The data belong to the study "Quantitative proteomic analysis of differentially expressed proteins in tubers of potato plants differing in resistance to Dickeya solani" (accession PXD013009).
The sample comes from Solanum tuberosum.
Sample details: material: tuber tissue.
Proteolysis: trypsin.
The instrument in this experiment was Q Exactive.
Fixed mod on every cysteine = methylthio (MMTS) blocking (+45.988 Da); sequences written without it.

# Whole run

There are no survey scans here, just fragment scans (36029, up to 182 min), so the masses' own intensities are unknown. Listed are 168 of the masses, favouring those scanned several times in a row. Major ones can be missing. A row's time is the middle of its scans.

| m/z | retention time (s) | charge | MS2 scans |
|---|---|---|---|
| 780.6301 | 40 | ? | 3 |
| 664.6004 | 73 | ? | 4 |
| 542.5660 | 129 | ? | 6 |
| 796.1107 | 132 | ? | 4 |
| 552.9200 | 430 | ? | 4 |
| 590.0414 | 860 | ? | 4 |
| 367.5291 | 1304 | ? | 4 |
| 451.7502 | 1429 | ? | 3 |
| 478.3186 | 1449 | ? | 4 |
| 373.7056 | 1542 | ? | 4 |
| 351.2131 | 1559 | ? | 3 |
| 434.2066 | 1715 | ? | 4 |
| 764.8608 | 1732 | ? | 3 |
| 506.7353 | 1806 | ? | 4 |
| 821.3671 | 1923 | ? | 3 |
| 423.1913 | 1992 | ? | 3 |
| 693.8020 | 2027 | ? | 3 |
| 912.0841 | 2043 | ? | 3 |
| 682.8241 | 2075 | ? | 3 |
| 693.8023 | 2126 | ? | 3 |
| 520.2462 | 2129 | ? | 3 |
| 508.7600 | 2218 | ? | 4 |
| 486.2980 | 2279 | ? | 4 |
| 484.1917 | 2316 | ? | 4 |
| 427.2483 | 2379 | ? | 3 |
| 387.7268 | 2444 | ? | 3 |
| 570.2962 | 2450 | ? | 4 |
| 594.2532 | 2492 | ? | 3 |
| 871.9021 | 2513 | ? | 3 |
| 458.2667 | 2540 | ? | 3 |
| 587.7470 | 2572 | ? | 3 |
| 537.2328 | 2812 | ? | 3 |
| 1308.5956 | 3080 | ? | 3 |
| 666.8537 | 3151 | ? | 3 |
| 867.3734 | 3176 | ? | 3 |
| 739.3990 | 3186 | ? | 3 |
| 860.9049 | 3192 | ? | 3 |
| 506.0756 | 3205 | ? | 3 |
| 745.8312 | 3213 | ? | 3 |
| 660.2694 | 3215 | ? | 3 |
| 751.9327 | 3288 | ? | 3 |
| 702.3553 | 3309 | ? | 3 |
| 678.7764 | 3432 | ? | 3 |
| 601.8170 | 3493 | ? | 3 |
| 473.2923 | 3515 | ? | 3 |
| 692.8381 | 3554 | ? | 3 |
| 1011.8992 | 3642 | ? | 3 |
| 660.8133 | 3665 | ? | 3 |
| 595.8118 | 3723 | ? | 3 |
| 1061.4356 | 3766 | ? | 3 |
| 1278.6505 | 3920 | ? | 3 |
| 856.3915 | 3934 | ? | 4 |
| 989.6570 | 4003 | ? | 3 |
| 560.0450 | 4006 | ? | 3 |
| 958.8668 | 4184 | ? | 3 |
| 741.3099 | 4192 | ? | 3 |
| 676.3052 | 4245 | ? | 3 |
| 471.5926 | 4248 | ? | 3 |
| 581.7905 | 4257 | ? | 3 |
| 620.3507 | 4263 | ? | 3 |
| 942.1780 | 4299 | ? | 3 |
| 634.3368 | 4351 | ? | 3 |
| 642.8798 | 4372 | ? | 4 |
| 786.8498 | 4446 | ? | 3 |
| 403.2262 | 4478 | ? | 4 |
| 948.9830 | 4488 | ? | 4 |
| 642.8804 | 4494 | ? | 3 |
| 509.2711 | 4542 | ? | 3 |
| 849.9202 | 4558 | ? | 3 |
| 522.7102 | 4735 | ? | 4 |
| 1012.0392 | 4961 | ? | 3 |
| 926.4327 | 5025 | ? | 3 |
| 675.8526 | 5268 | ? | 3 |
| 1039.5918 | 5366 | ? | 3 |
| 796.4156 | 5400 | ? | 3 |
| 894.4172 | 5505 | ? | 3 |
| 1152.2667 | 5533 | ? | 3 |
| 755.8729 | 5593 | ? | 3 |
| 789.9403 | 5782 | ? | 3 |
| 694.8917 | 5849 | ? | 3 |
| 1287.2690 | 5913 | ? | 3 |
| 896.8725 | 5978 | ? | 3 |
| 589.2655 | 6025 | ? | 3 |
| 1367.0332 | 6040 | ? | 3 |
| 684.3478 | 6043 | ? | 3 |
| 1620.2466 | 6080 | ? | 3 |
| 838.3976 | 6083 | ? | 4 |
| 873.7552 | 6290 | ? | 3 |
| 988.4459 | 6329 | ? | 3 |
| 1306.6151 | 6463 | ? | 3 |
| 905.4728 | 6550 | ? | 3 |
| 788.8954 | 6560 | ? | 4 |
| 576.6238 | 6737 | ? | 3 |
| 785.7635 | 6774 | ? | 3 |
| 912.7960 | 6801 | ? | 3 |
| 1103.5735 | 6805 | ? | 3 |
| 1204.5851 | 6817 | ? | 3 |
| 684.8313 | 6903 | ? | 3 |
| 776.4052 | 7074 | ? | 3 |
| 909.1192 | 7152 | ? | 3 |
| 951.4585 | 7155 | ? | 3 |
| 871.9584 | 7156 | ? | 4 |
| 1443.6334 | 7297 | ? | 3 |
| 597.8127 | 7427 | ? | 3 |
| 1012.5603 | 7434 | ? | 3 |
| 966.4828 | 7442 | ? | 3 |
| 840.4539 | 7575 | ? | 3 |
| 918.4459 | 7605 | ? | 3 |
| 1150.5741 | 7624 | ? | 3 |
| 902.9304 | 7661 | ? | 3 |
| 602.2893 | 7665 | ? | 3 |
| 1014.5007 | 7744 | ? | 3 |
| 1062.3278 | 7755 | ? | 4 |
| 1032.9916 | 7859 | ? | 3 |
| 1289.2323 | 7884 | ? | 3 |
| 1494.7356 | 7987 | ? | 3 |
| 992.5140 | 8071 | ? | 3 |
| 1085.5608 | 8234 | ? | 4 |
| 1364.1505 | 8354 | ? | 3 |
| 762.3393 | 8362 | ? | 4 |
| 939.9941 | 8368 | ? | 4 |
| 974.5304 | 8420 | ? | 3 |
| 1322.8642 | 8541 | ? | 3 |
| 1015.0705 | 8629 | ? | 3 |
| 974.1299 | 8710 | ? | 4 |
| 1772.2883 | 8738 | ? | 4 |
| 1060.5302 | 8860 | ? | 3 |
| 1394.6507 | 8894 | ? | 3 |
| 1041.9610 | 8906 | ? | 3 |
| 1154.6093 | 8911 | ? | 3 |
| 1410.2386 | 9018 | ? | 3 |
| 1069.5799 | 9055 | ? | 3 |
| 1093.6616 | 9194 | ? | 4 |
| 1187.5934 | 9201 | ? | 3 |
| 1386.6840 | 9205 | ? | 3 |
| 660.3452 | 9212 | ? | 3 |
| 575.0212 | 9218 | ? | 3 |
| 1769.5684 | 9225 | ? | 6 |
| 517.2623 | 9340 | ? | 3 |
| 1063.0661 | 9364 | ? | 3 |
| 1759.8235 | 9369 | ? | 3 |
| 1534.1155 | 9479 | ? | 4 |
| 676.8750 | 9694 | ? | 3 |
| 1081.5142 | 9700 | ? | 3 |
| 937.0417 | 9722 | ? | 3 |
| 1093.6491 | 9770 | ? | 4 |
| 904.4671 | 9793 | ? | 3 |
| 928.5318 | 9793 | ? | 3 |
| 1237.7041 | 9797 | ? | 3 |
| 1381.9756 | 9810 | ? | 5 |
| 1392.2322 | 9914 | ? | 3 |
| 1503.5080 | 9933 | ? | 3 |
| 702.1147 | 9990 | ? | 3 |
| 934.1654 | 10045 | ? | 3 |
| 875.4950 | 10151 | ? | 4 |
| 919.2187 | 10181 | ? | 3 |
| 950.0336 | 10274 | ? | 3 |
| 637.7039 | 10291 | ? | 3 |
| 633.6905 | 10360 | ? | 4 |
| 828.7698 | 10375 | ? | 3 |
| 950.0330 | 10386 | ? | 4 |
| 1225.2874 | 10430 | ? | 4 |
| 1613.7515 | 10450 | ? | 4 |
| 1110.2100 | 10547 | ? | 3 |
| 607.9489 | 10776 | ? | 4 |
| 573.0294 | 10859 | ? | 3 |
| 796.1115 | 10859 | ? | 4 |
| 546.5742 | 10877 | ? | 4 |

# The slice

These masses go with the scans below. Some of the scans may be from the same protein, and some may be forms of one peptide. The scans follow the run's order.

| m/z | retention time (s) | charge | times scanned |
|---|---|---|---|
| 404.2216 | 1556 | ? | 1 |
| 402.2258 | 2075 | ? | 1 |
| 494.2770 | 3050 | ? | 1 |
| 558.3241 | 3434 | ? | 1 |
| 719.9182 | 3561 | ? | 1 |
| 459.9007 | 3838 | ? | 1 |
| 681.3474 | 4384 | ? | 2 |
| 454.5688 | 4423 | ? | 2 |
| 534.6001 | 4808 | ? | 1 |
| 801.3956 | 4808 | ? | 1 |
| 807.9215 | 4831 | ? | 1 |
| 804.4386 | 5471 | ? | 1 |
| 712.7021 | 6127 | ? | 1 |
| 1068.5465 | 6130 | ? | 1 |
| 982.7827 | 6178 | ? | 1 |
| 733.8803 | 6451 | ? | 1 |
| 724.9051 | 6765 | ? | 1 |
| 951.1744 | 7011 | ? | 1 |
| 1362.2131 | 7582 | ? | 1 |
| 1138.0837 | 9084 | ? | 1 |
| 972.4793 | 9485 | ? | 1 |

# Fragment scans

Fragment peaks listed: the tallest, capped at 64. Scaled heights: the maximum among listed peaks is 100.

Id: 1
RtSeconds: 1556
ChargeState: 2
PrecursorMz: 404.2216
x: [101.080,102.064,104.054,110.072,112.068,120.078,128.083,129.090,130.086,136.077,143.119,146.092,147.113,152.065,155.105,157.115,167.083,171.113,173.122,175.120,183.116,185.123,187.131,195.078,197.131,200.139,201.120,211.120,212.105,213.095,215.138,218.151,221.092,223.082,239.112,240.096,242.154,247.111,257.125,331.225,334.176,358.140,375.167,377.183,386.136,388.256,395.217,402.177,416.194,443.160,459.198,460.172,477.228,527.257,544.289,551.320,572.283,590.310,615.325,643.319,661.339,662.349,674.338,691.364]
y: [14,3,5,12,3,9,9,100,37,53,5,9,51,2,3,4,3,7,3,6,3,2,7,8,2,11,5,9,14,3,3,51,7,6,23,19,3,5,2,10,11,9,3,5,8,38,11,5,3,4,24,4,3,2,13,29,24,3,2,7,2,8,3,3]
What it could be:
1) QQYGLAK: probable
Protein: DUF3700 domain-containing protein (KY290_001720, A0ABQ7WMZ7)
What each peak is: y1 = 147.11 | y2 = 218.15 | y4 = 388.26 | y5 = 551.32 | b2 = 257.13 | y1-NH3 = 130.09 | y2-H2O = 200.14 | y6-NH3 = 662.35 | b2-H2O = 239.11 | b2-NH3 = 240.10 | b3-H2O = 402.18 | b4-H2O = 459.20 | b5-H2O = 572.28 | b6-H2O = 643.32 | parent-H2O++ = 395.22 | internal-GL-CO = 143.12 | internal-GL = 171.11 | internal-YG = 221.09 | internal-YGL = 334.18 | immonium Y = 136.08

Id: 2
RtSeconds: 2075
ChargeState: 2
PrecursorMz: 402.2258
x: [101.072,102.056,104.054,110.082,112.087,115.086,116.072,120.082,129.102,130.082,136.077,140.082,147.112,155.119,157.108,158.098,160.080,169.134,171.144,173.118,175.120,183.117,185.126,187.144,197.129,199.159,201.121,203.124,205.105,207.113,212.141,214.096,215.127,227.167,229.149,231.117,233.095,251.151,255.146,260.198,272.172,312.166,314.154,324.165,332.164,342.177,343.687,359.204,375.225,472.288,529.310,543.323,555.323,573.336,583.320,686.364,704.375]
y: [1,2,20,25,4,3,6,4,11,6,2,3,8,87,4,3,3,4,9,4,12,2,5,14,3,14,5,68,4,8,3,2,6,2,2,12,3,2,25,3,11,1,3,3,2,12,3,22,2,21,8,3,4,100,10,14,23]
What it could be:
1) VMTISPR: secure
Protein: Granule-bound starch synthase 1, chloroplastic/amyloplastic (WAXY, Q00775)
What each peak is: y1 = 175.12 | y2 = 272.17 | y3 = 359.20 | y4 = 472.29 | y5 = 573.34 | y6 = 704.38 | b2 = 231.12 | b3 = 332.16 | y1-H2O = 157.11 | y2-NH3 = 255.15 | y3-NH3 = 342.18 | y5-H2O = 555.32 | y6-H2O = 686.36 | y6-H2O++ = 343.69 | b3-H2O = 314.15 | a2 = 203.12 | internal-IS = 201.12 | internal-MT = 233.10 | immonium M = 104.05 | immonium R-NH3 = 112.09

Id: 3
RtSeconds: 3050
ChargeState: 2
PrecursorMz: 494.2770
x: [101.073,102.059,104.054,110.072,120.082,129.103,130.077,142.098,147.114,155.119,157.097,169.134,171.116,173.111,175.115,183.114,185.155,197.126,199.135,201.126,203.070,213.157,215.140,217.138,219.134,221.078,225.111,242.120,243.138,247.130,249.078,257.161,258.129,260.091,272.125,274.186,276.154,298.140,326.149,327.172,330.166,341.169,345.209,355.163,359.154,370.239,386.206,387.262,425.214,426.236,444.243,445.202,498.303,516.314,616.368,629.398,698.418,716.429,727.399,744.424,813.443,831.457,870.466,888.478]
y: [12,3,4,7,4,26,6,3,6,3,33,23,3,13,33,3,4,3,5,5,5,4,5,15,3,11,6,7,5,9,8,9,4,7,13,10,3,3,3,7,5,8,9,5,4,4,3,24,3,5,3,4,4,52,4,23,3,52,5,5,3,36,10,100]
What it could be:
1) VGDSIEIVR: secure
Protein: Granule-bound starch synthase 1, chloroplastic/amyloplastic (WAXY, Q00775)
What each peak is: y2 = 274.19 | y4 = 516.31 | y5 = 629.40 | y6 = 716.43 | y7 = 831.46 | y8 = 888.48 | b2 = 157.10 | b3 = 272.13 | b4 = 359.15 | b8 = 813.44 | y2-NH3 = 257.16 | y3-NH3 = 370.24 | y4-H2O = 498.30 | y6-H2O = 698.42 | y8-H2O = 870.47 | a2 = 129.10 | internal-SIE = 330.17

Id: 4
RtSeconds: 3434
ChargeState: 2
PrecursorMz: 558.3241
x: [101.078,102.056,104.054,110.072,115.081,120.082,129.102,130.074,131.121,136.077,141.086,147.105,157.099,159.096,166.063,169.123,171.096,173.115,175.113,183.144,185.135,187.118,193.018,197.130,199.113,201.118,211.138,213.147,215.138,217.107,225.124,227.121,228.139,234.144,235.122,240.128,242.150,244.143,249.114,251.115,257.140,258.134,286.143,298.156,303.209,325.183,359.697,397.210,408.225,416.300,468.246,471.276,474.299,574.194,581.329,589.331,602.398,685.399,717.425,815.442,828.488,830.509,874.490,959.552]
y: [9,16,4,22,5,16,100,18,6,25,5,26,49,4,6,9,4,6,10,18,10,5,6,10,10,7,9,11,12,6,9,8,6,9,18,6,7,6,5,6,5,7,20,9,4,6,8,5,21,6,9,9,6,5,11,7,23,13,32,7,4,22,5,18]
What it could be:
1) GVELDSVLRK: secure
Protein: Granule-bound starch synthase 1, chloroplastic/amyloplastic (WAXY, Q00775)
What each peak is: y2 = 303.21 | y3 = 416.30 | y5 = 602.40 | y6 = 717.43 | y7 = 830.51 | y8 = 959.55 | b2 = 157.10 | b3 = 286.14 | y8-H2O++ = 471.28 | a2 = 129.10 | immonium E = 102.06

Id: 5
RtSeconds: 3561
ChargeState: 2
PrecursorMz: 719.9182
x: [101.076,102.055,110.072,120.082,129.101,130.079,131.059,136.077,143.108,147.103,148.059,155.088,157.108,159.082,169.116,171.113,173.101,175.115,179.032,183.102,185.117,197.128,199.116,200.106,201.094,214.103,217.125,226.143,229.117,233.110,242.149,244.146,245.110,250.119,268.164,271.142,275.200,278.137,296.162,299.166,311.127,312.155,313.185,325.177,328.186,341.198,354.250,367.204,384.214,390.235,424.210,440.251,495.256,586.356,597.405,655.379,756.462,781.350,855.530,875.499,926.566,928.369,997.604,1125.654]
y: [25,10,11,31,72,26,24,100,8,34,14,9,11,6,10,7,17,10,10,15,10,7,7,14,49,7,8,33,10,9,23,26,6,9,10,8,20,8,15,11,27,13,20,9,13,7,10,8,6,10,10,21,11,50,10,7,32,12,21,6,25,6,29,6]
What it could be:
1) EALQAAVGLPVDKK: secure
Protein: Granule-bound starch synthase 1, chloroplastic/amyloplastic (WAXY, Q00775)
What each peak is: y3 = 390.24 | y5 = 586.36 | y7 = 756.46 | y8 = 855.53 | y9 = 926.57 | y10 = 997.60 | y11 = 1125.65 | y1-H2O = 129.10 | b3-H2O = 296.16 | b5-H2O = 495.26 | a1 = 102.06

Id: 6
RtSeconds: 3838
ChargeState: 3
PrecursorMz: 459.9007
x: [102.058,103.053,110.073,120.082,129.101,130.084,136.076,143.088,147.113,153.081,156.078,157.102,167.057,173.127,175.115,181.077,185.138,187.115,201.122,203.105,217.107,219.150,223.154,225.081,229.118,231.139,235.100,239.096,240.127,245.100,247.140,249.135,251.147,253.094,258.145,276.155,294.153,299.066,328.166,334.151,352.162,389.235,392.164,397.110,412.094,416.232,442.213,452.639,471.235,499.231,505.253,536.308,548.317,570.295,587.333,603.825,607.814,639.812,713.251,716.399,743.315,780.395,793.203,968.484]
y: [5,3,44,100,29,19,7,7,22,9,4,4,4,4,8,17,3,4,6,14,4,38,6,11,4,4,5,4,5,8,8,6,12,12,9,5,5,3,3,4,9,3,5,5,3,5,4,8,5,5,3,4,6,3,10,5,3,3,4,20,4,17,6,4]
What it could be:
1) VFVDHPM[Oxidation]FLEK: secure
Protein: Granule-bound starch synthase 1, chloroplastic/amyloplastic (WAXY, Q00775)
What each peak is: y1 = 147.11 | y2 = 276.16 | y3 = 389.24 | y4 = 536.31 | y6 = 780.40 | y10++ = 639.81 | b2 = 247.14 | y1-H2O = 129.10 | y2-H2O = 258.15 | y6-CH4SO = 716.40 | y8-CH4SO = 968.48 | y10-CH4SO++ = 607.81 | a2 = 219.15 | internal-DH = 253.09 | internal-VDH = 352.16 | internal-PM[Oxidation]F = 392.16 | internal-FVDH = 499.23 | immonium H = 110.07 | immonium F = 120.08

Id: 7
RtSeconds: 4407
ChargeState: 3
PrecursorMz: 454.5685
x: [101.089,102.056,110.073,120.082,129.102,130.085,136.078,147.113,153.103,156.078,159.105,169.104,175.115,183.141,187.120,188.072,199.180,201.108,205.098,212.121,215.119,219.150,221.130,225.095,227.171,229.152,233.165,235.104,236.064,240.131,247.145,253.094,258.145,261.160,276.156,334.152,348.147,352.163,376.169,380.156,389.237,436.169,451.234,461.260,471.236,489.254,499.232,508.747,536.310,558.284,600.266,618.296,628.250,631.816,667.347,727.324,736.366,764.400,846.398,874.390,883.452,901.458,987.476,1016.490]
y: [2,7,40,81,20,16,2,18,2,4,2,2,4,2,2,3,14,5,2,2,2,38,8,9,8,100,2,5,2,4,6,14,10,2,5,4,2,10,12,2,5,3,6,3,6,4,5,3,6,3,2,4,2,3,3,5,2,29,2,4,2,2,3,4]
Relative to scan 6, the neutral mass is about 16.00 Da lighter. The peaks in common include scan 6's b2, y1, y2, y3 and y4. Moved by the same mass, divided by the ion's charge: scan 6's y6 to 764.40, y10++ to 631.82.
What it could be:
1) VFVDHPMFLEK: secure
Protein: Granule-bound starch synthase 1, chloroplastic/amyloplastic (WAXY, Q00775)
What each peak is: y1 = 147.11 | y2 = 276.16 | y3 = 389.24 | y4 = 536.31 | y5 = 667.35 | y6 = 764.40 | y7 = 901.46 | y7++ = 451.23 | y8 = 1016.49 | y8++ = 508.75 | y9++ = 558.28 | y10++ = 631.82 | b2 = 247.15 | y1-H2O = 129.10 | y1-NH3 = 130.09 | y2-H2O = 258.15 | y7-H2O = 883.45 | a2 = 219.15 | internal-FL-CO = 233.17 | internal-DH = 253.09 | internal-FL = 261.16 | internal-VDH = 352.16 | internal-PMF = 376.17 | internal-PMFL = 489.25 | internal-FVDH = 499.23 | internal-PMFLE = 618.30 | immonium E = 102.06 | immonium H = 110.07 | immonium F = 120.08

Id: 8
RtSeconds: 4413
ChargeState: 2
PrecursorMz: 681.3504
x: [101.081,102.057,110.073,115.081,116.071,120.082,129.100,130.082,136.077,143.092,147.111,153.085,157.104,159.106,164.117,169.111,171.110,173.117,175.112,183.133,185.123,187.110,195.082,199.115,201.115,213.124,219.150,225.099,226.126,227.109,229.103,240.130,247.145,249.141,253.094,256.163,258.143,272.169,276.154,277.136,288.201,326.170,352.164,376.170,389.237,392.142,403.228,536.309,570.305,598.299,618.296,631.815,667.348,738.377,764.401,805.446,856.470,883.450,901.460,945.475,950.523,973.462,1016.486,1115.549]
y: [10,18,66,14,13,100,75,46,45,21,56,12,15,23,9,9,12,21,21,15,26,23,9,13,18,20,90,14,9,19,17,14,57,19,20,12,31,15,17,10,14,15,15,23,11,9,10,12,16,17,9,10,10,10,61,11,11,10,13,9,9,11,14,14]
Same neutral mass as scan 7, at another charge and at about the same time. Shared peaks include scan 7's y2, y3, y4, y5, y6, y7, y8 and y10++.
What it could be:
1) VFVDHPMFLEK: secure
Protein: Granule-bound starch synthase 1, chloroplastic/amyloplastic (WAXY, Q00775)
What each peak is: y1 = 147.11 | y2 = 276.15 | y3 = 389.24 | y4 = 536.31 | y5 = 667.35 | y6 = 764.40 | y7 = 901.46 | y8 = 1016.49 | y9 = 1115.55 | y10++ = 631.82 | b2 = 247.15 | b5 = 598.30 | b8 = 973.46 | y1-H2O = 129.10 | y2-H2O = 258.14 | y7-H2O = 883.45 | a2 = 219.15 | a5 = 570.31 | internal-DH-CO = 225.10 | internal-DH = 253.09 | internal-VDH = 352.16 | internal-PMF = 376.17 | internal-PMFLE = 618.30 | immonium H = 110.07 | immonium F = 120.08

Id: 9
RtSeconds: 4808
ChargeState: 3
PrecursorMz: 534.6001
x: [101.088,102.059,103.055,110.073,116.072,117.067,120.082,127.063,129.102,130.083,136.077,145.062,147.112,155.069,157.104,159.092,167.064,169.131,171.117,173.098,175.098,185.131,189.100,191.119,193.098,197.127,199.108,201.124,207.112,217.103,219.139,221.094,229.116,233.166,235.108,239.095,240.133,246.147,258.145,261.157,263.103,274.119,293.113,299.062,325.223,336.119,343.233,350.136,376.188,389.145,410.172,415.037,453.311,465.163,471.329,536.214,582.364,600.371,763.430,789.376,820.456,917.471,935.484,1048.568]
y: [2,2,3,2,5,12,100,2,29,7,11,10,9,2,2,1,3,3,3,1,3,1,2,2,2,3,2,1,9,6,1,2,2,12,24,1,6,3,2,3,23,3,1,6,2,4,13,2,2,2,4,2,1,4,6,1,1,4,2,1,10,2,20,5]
What it could be:
1) GSFDFIDGYEKPVK: secure
Protein: Granule-bound starch synthase 1, chloroplastic/amyloplastic (WAXY, Q00775)
What each peak is: y1 = 147.11 | y3 = 343.23 | y4 = 471.33 | y5 = 600.37 | y6 = 763.43 | y7 = 820.46 | y8 = 935.48 | y9 = 1048.57 | b2 = 145.06 | y1-H2O = 129.10 | y3-H2O = 325.22 | y5-H2O = 582.36 | y8-H2O = 917.47 | b3-H2O = 274.12 | b4-H2O = 389.15 | b5-H2O = 536.21 | a2 = 117.07 | internal-GY-CO = 193.10 | internal-PV = 197.13 | internal-SF-CO = 207.11 | internal-GY = 221.09 | internal-FI-CO = 233.17 | internal-SF = 235.11 | internal-EK-H2O = 240.13 | internal-EK = 258.15 | internal-FI = 261.16 | internal-FD = 263.10 | internal-YE = 293.11 | internal-DGY = 336.12 | internal-SFD = 350.14 | internal-DFI = 376.19 | internal-FDF = 410.17 | internal-DGYE = 465.16 | immonium F = 120.08 | immonium Y = 136.08

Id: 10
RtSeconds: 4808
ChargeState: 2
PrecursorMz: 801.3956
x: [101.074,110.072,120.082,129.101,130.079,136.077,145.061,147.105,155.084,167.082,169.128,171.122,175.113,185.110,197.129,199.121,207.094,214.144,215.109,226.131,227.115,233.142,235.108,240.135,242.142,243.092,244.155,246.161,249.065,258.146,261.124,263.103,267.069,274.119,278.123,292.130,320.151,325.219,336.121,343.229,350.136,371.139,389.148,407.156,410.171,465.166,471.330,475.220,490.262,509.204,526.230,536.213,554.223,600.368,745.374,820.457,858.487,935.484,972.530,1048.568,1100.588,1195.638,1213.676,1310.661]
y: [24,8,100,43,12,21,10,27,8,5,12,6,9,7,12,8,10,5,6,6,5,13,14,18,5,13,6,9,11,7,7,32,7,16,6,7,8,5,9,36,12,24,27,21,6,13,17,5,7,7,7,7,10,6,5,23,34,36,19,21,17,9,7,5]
The same neutral mass as scan 9, in a different charge state and at about the same time. Shared peaks include that scan's b2, y4, y5, y7, y8 and y9.
What it could be:
1) GSFDFIDGYEKPVK: secure
Protein: Granule-bound starch synthase 1, chloroplastic/amyloplastic (WAXY, Q00775)
What each peak is: y4 = 471.33 | y5 = 600.37 | y7 = 820.46 | y8 = 935.48 | y9 = 1048.57 | y10 = 1195.64 | y11 = 1310.66 | b2 = 145.06 | b3 = 292.13 | b4 = 407.16 | b5 = 554.22 | y1-H2O = 129.10 | b3-H2O = 274.12 | b4-H2O = 389.15 | b5-H2O = 536.21 | a5 = 526.23 | internal-PV = 197.13 | internal-SF = 235.11 | internal-EK-H2O = 240.14 | internal-EK = 258.15 | internal-FD = 263.10 | internal-DGY = 336.12 | internal-SFD = 350.14 | internal-FDF = 410.17 | immonium F = 120.08 | immonium Y = 136.08

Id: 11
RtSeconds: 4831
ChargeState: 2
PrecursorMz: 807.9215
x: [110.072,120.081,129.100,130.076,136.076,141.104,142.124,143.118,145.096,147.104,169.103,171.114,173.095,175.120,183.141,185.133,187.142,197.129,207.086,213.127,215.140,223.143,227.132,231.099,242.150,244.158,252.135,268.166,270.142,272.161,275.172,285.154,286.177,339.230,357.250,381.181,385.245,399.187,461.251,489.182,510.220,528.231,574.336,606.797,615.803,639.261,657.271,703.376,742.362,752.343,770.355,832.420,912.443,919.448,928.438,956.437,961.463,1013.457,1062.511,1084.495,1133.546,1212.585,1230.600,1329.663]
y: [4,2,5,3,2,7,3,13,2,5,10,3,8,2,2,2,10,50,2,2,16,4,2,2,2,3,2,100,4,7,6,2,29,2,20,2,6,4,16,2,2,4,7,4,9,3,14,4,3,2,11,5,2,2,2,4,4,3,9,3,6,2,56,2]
What it could be:
1) ITAVPATEEEIWGAK: secure
Protein: DUF3700 domain-containing protein (KY290_001720, A0ABQ7WMZ7)
What each peak is: y3 = 275.17 | y4 = 461.25 | y5 = 574.34 | y6 = 703.38 | y7 = 832.42 | y8 = 961.46 | y9 = 1062.51 | y10 = 1133.55 | y11 = 1230.60 | y11++ = 615.80 | y12 = 1329.66 | b2 = 215.14 | b3 = 286.18 | b4 = 385.25 | y11-H2O = 1212.59 | y11-H2O++ = 606.80 | b2-H2O = 197.13 | b3-H2O = 268.17 | a2 = 187.14 | a4 = 357.25 | internal-AV-CO = 143.12 | internal-AV = 171.11 | internal-TE = 231.10 | internal-TAV = 272.16 | internal-PATE = 399.19 | internal-TEEE = 489.18 | internal-PATEE = 528.23 | internal-PATEEE = 657.27

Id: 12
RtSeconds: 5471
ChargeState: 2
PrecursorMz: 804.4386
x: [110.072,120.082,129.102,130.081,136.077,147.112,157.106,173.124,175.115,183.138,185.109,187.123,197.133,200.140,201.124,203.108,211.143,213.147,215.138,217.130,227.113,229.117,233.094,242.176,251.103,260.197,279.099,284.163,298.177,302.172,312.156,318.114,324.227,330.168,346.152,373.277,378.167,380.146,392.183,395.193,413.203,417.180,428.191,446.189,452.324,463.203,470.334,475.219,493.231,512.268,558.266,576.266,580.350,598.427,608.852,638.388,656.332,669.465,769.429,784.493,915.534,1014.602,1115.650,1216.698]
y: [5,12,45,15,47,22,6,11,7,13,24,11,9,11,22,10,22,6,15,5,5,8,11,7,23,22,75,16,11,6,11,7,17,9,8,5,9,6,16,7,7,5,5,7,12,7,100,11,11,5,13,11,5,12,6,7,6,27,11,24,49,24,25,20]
What it could be:
1) YDITTVMDAKPLLK: secure
Protein: Granule-bound starch synthase 1, chloroplastic/amyloplastic (WAXY, Q00775)
What each peak is: y1 = 147.11 | y2 = 260.20 | y3 = 373.28 | y4 = 470.33 | y5 = 598.43 | y6 = 669.47 | y7 = 784.49 | y8 = 915.53 | y9 = 1014.60 | y10 = 1115.65 | y11 = 1216.70 | y11++ = 608.85 | b2 = 279.10 | b3 = 392.18 | b4 = 493.23 | y1-H2O = 129.10 | y4-H2O = 452.32 | b4-H2O = 475.22 | b5-H2O = 576.27 | a2 = 251.10 | internal-AK = 200.14 | internal-TV = 201.12 | internal-PL = 211.14 | internal-IT = 215.14 | internal-DI = 229.12 | internal-TTV-H2O = 284.16 | internal-TTV = 302.17 | internal-DIT-H2O = 312.16 | internal-MDA = 318.11 | internal-PLL = 324.23 | internal-DIT = 330.17 | internal-VMDA = 417.18 | immonium Y = 136.08

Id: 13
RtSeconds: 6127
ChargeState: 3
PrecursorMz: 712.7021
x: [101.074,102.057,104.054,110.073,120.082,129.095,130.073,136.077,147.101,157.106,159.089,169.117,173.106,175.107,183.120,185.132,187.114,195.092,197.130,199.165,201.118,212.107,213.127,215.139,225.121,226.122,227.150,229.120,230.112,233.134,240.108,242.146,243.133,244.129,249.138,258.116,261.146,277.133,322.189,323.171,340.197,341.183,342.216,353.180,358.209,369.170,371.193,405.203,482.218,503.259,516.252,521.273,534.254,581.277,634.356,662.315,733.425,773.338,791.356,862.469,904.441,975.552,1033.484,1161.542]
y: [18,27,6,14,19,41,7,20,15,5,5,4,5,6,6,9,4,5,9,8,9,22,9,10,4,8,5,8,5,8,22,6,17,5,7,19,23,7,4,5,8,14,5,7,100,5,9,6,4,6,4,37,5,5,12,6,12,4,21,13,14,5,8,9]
What it could be:
1) KEFEQEIEQLEVLYPNK: secure
Protein: Granule-bound starch synthase 1, chloroplastic/amyloplastic (WAXY, Q00775)
What each peak is: y3 = 358.21 | y4 = 521.27 | y5 = 634.36 | y6 = 733.43 | y7 = 862.47 | y8 = 975.55 | b4 = 534.25 | b5 = 662.32 | b6 = 791.36 | b7 = 904.44 | b8 = 1033.48 | b9 = 1161.54 | b9++ = 581.28 | y2-NH3 = 244.13 | y3-H2O = 340.20 | y3-NH3 = 341.18 | y4-H2O = 503.26 | internal-EI-CO = 215.14 | internal-EV = 229.12 | internal-EI = 243.13 | internal-QEI-H2O = 353.18 | internal-QEI = 371.19 | immonium E = 102.06 | immonium F = 120.08 | immonium Y = 136.08

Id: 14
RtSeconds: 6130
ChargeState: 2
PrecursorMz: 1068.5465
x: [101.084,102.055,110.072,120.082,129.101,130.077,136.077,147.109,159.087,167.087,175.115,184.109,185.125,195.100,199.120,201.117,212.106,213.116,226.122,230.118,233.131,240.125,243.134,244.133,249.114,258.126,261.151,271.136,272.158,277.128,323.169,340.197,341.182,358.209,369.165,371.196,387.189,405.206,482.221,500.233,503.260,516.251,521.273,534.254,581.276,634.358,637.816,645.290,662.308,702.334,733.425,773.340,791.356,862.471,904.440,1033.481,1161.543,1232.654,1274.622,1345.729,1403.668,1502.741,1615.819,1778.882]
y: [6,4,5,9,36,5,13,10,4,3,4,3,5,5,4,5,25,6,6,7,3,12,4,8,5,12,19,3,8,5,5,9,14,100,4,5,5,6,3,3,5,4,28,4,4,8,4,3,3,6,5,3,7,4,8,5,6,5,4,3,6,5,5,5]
The same neutral mass as scan 13, at another charge and at about the same time. The peaks in common include that scan's b8, b9, b9++, y3, y4, y5, y6 and y7.
What it could be:
1) KEFEQEIEQLEVLYPNK: secure
Protein: Granule-bound starch synthase 1, chloroplastic/amyloplastic (WAXY, Q00775)
What each peak is: y2 = 261.15 | y3 = 358.21 | y4 = 521.27 | y5 = 634.36 | y6 = 733.43 | y7 = 862.47 | y10 = 1232.65 | y11 = 1345.73 | b3 = 405.21 | b4 = 534.25 | b5 = 662.31 | b6 = 791.36 | b7 = 904.44 | b8 = 1033.48 | b9 = 1161.54 | b9++ = 581.28 | b10 = 1274.62 | b10++ = 637.82 | b11 = 1403.67 | b11++ = 702.33 | b12 = 1502.74 | b13 = 1615.82 | b14 = 1778.88 | y1-H2O = 129.10 | y2-NH3 = 244.13 | y3-H2O = 340.20 | y3-NH3 = 341.18 | y4-H2O = 503.26 | b4-H2O = 516.25 | b5-NH3 = 645.29 | b6-H2O = 773.34 | internal-EI = 243.13 | internal-EQEI = 500.23 | immonium E = 102.06 | immonium F = 120.08 | immonium Y = 136.08

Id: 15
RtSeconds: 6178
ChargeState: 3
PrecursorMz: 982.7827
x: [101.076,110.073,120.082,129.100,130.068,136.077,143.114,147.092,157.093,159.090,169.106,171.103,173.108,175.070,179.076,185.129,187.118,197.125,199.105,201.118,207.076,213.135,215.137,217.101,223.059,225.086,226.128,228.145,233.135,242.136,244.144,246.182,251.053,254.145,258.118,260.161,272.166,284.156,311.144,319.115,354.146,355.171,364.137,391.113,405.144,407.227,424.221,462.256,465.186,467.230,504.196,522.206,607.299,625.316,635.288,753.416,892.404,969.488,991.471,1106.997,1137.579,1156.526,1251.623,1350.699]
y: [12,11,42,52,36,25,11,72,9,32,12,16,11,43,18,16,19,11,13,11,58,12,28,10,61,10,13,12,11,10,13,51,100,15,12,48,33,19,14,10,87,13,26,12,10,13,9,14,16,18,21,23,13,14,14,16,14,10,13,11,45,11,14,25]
What it could be:
1) TCITGIVNGMDTQEWNPATDKYTDVK: secure
Protein: Granule-bound starch synthase 1, chloroplastic/amyloplastic (WAXY, Q00775)
What each peak is: y2 = 246.18 | y4 = 462.26 | y5 = 625.32 | y6 = 753.42 | y8 = 969.49 | y10 = 1137.58 | y11 = 1251.62 | y19++ = 1107.00 | y20++ = 1156.53 | b2 = 251.05 | b3 = 364.14 | b4 = 465.19 | b5 = 522.21 | b6 = 635.29 | b5-H2O = 504.20 | a2 = 223.06 | a6 = 607.30 | internal-GMDT = 405.14 | immonium Y = 136.08 | immonium W = 159.09

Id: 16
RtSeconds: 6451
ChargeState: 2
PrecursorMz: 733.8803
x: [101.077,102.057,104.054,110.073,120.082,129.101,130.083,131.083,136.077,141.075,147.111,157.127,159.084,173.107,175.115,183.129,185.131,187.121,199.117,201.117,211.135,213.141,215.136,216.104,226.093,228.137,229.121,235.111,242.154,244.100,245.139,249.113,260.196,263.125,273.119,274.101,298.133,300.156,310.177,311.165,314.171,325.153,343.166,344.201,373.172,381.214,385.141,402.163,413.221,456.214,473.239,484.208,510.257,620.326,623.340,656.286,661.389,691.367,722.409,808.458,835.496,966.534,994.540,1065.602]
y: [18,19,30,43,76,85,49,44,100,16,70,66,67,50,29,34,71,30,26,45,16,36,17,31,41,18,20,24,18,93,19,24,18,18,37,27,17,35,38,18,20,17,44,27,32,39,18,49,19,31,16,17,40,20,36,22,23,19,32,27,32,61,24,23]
What it could be:
1) SANEVMLVIEAYK: secure
Protein: a variant or close relative of DUF3700 domain-containing protein (KY290_001720, A0ABQ7WMZ7)
What each peak is: y1 = 147.11 | y2 = 310.18 | y3 = 381.21 | y4 = 510.26 | y5 = 623.34 | y6 = 722.41 | y7 = 835.50 | y8 = 966.53 | y9 = 1065.60 | b3 = 273.12 | b4 = 402.16 | y1-H2O = 129.10 | b5-NH3 = 484.21 | a2 = 131.08 | internal-IEA = 314.17 | internal-VML = 344.20 | immonium M = 104.05 | immonium Y = 136.08

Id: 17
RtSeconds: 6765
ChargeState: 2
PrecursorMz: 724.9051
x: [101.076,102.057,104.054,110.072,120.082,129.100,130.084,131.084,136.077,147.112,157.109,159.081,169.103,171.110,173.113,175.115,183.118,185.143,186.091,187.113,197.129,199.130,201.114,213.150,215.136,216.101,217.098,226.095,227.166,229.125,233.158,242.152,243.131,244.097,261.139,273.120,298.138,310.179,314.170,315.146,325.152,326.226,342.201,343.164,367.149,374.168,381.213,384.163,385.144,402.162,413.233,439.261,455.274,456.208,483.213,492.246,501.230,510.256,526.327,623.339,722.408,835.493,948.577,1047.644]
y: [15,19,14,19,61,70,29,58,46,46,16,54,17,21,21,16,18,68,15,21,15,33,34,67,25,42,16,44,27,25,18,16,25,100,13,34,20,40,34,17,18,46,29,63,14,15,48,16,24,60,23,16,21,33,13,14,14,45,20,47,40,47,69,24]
What it could be:
1) SANEVLLVIEAYK: secure
Protein: DUF3700 domain-containing protein (KY290_001720, A0ABQ7WMZ7)
What each peak is: y1 = 147.11 | y2 = 310.18 | y3 = 381.21 | y4 = 510.26 | y5 = 623.34 | y6 = 722.41 | y7 = 835.49 | y8 = 948.58 | y9 = 1047.64 | b3 = 273.12 | b4 = 402.16 | b5 = 501.23 | y4-H2O = 492.25 | a2 = 131.08 | a4 = 374.17 | internal-IEA = 314.17 | internal-NEV-H2O = 325.15 | internal-EVL = 342.20 | internal-NEV = 343.16 | immonium Y = 136.08

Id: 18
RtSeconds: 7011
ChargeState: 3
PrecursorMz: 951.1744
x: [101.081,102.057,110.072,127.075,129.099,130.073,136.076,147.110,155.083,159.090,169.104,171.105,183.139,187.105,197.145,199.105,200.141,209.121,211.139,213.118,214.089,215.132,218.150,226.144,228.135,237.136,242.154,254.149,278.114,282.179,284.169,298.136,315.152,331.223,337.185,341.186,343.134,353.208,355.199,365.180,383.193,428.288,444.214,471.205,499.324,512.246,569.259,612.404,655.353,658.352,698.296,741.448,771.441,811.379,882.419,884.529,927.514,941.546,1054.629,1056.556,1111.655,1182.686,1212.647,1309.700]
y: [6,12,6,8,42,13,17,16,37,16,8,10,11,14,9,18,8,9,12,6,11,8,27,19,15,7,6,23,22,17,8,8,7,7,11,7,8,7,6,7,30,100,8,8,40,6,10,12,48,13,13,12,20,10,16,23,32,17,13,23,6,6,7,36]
What it could be:
1) KWETLLLGLGASGSEPGVEGEEIAPLAK: secure
Protein: Granule-bound starch synthase 1, chloroplastic/amyloplastic (WAXY, Q00775)
What each peak is: y2 = 218.15 | y4 = 428.29 | y5 = 499.32 | y6 = 612.40 | y7 = 741.45 | y9 = 927.51 | y10 = 1056.56 | y12 = 1212.65 | y13 = 1309.70 | y13++ = 655.35 | b5 = 658.35 | b6 = 771.44 | b7 = 884.53 | b8 = 941.55 | b9 = 1054.63 | b10 = 1111.66 | b11 = 1182.69 | y2-H2O = 200.14 | internal-PG = 155.08 | internal-GLG = 228.14 | internal-PGV = 254.15 | internal-IAP = 282.18 | internal-EPGV = 383.19 | internal-PGVEGE = 569.26 | immonium W = 159.09

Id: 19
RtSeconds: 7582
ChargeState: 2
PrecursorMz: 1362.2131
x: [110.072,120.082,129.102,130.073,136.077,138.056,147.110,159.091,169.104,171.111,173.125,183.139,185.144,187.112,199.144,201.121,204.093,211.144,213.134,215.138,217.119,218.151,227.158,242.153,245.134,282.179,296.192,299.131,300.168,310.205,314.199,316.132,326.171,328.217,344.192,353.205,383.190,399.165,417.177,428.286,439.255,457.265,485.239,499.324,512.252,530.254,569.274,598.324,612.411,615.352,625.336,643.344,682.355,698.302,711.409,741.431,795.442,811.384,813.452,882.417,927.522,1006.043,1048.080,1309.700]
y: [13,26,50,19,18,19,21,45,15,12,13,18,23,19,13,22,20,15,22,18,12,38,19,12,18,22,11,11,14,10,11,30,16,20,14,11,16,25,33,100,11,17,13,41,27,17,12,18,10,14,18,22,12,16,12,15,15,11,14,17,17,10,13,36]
Compared with scan 18, this peptide measures about 128.09 Da lighter. Shared peaks include scan 18's y2, y4, y5, y6, y9 and y13. Shifted by that mass: that scan's b5 to 530.25 (b4 here), b6 to 643.34 (b5 here), b8 to 813.45 (b7 here).
What it could be:
1) WETLLLGLGASGSEPGVEGEEIAPLAK: probable
Protein: Granule-bound starch synthase 1, chloroplastic/amyloplastic (WAXY, Q00775)
What each peak is: y2 = 218.15 | y4 = 428.29 | y5 = 499.32 | y6 = 612.41 | y9 = 927.52 | y13 = 1309.70 | b2 = 316.13 | b3 = 417.18 | b4 = 530.25 | b5 = 643.34 | b7 = 813.45 | y1-H2O = 129.10 | y2-NH3 = 201.12 | b3-H2O = 399.17 | b4-H2O = 512.25 | b5-H2O = 625.34 | b7-H2O = 795.44 | a5 = 615.35 | internal-PL = 211.14 | internal-TL = 215.14 | internal-IAP = 282.18 | internal-EPGV = 383.19 | internal-ETLL = 457.27 | immonium W = 159.09

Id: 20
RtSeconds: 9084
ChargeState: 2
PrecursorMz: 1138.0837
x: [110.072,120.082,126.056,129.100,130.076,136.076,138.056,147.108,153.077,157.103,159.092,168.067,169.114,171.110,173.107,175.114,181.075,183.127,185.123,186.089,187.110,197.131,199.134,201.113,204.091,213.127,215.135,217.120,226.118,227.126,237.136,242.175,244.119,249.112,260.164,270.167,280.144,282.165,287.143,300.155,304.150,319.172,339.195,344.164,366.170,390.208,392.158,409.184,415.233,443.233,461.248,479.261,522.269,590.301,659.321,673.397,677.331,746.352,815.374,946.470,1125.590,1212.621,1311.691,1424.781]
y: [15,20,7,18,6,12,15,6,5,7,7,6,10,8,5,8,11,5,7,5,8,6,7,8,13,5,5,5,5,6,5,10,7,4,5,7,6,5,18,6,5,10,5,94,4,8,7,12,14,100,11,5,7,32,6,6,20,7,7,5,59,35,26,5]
What it could be:
1) [Acetyl]-MLGVFSSSIVSPPEELVAAGSR: secure
Protein: DUF3700 domain-containing protein (KY290_001720, A0ABQ7WMZ7)
What each peak is: y3 = 319.17 | y4 = 390.21 | y5 = 461.25 | y7 = 673.40 | y11 = 1125.59 | y12 = 1212.62 | y13 = 1311.69 | y14 = 1424.78 | b2 = 287.14 | b3 = 344.16 | b4 = 443.23 | b5 = 590.30 | b6 = 677.33 | b6-H2O = 659.32 | b7-H2O = 746.35 | b9-H2O = 946.47 | immonium F = 120.08

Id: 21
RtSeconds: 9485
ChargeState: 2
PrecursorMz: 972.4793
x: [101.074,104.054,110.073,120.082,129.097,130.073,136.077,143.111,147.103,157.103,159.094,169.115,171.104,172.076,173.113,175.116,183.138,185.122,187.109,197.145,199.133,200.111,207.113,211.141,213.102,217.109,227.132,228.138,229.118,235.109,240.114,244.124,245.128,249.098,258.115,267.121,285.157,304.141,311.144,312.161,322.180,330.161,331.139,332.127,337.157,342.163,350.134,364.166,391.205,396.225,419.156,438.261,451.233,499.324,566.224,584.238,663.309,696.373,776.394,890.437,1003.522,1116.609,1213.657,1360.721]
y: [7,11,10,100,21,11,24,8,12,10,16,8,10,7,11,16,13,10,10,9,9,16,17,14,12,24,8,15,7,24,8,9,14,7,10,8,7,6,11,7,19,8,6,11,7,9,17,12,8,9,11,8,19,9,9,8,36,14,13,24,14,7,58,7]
What it could be:
1) FSFSDFPLLNLPDEFR: secure
Protein: Granule-bound starch synthase 1, chloroplastic/amyloplastic (WAXY, Q00775)
What each peak is: y1 = 175.12 | y3 = 451.23 | y5 = 663.31 | y6 = 776.39 | y7 = 890.44 | y8 = 1003.52 | y9 = 1116.61 | y10 = 1213.66 | y11 = 1360.72 | b2 = 235.11 | b5 = 584.24 | b3-H2O = 364.17 | b5-H2O = 566.22 | a2 = 207.11 | internal-FP = 245.13 | internal-FSD-H2O = 332.13 | internal-FSD = 350.13 | immonium F = 120.08

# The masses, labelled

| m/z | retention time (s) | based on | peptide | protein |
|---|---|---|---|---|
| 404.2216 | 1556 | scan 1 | QQYGLAK | DUF3700 domain-containing protein (A0ABQ7WMZ7) |
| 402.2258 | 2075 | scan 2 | VMTISPR | WAXY |
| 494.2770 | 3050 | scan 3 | VGDSIEIVR | WAXY |
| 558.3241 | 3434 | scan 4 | GVELDSVLRK | WAXY |
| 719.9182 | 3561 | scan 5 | EALQAAVGLPVDKK | WAXY |
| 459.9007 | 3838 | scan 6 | VFVDHPM[Oxidation]FLEK | WAXY |
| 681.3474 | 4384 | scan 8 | VFVDHPMFLEK | WAXY |
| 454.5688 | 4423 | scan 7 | VFVDHPMFLEK | WAXY |
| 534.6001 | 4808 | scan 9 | GSFDFIDGYEKPVK | WAXY |
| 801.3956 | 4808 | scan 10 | GSFDFIDGYEKPVK | WAXY |
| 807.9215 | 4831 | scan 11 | ITAVPATEEEIWGAK | DUF3700 domain-containing protein (A0ABQ7WMZ7) |
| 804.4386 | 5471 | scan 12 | YDITTVMDAKPLLK | WAXY |
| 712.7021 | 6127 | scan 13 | KEFEQEIEQLEVLYPNK | WAXY |
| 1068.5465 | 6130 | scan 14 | KEFEQEIEQLEVLYPNK | WAXY |
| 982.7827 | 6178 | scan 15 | TCITGIVNGMDTQEWNPATDKYTDVK | WAXY |
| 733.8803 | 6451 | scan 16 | SANEVMLVIEAYK | a variant or close relative of DUF3700 domain-containing protein (A0ABQ7WMZ7) |
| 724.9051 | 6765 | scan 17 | SANEVLLVIEAYK | DUF3700 domain-containing protein (A0ABQ7WMZ7) |
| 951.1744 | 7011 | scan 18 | KWETLLLGLGASGSEPGVEGEEIAPLAK | WAXY |
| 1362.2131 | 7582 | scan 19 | WETLLLGLGASGSEPGVEGEEIAPLAK | WAXY |
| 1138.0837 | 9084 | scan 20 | [Acetyl]-MLGVFSSSIVSPPEELVAAGSR | DUF3700 domain-containing protein (A0ABQ7WMZ7) |
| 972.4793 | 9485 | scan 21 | FSFSDFPLLNLPDEFR | WAXY |

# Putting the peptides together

- Scans 1, 11, 16, 17 and 20: 5 peptides of DUF3700 domain-containing protein (KY290_001720, A0ABQ7WMZ7) or of its close relatives.
- Scans 2, 3, 4, 5, 6, 7, 8, 9, 10, 12, 13, 14, 15, 18, 19 and 21: 12 peptides of Granule-bound starch synthase 1, chloroplastic/amyloplastic (WAXY, Q00775). These scans cover residues 117-123, 141-149, 161-171, 270-299, 334-397, 438-454 and 574-601 of its 607 residues.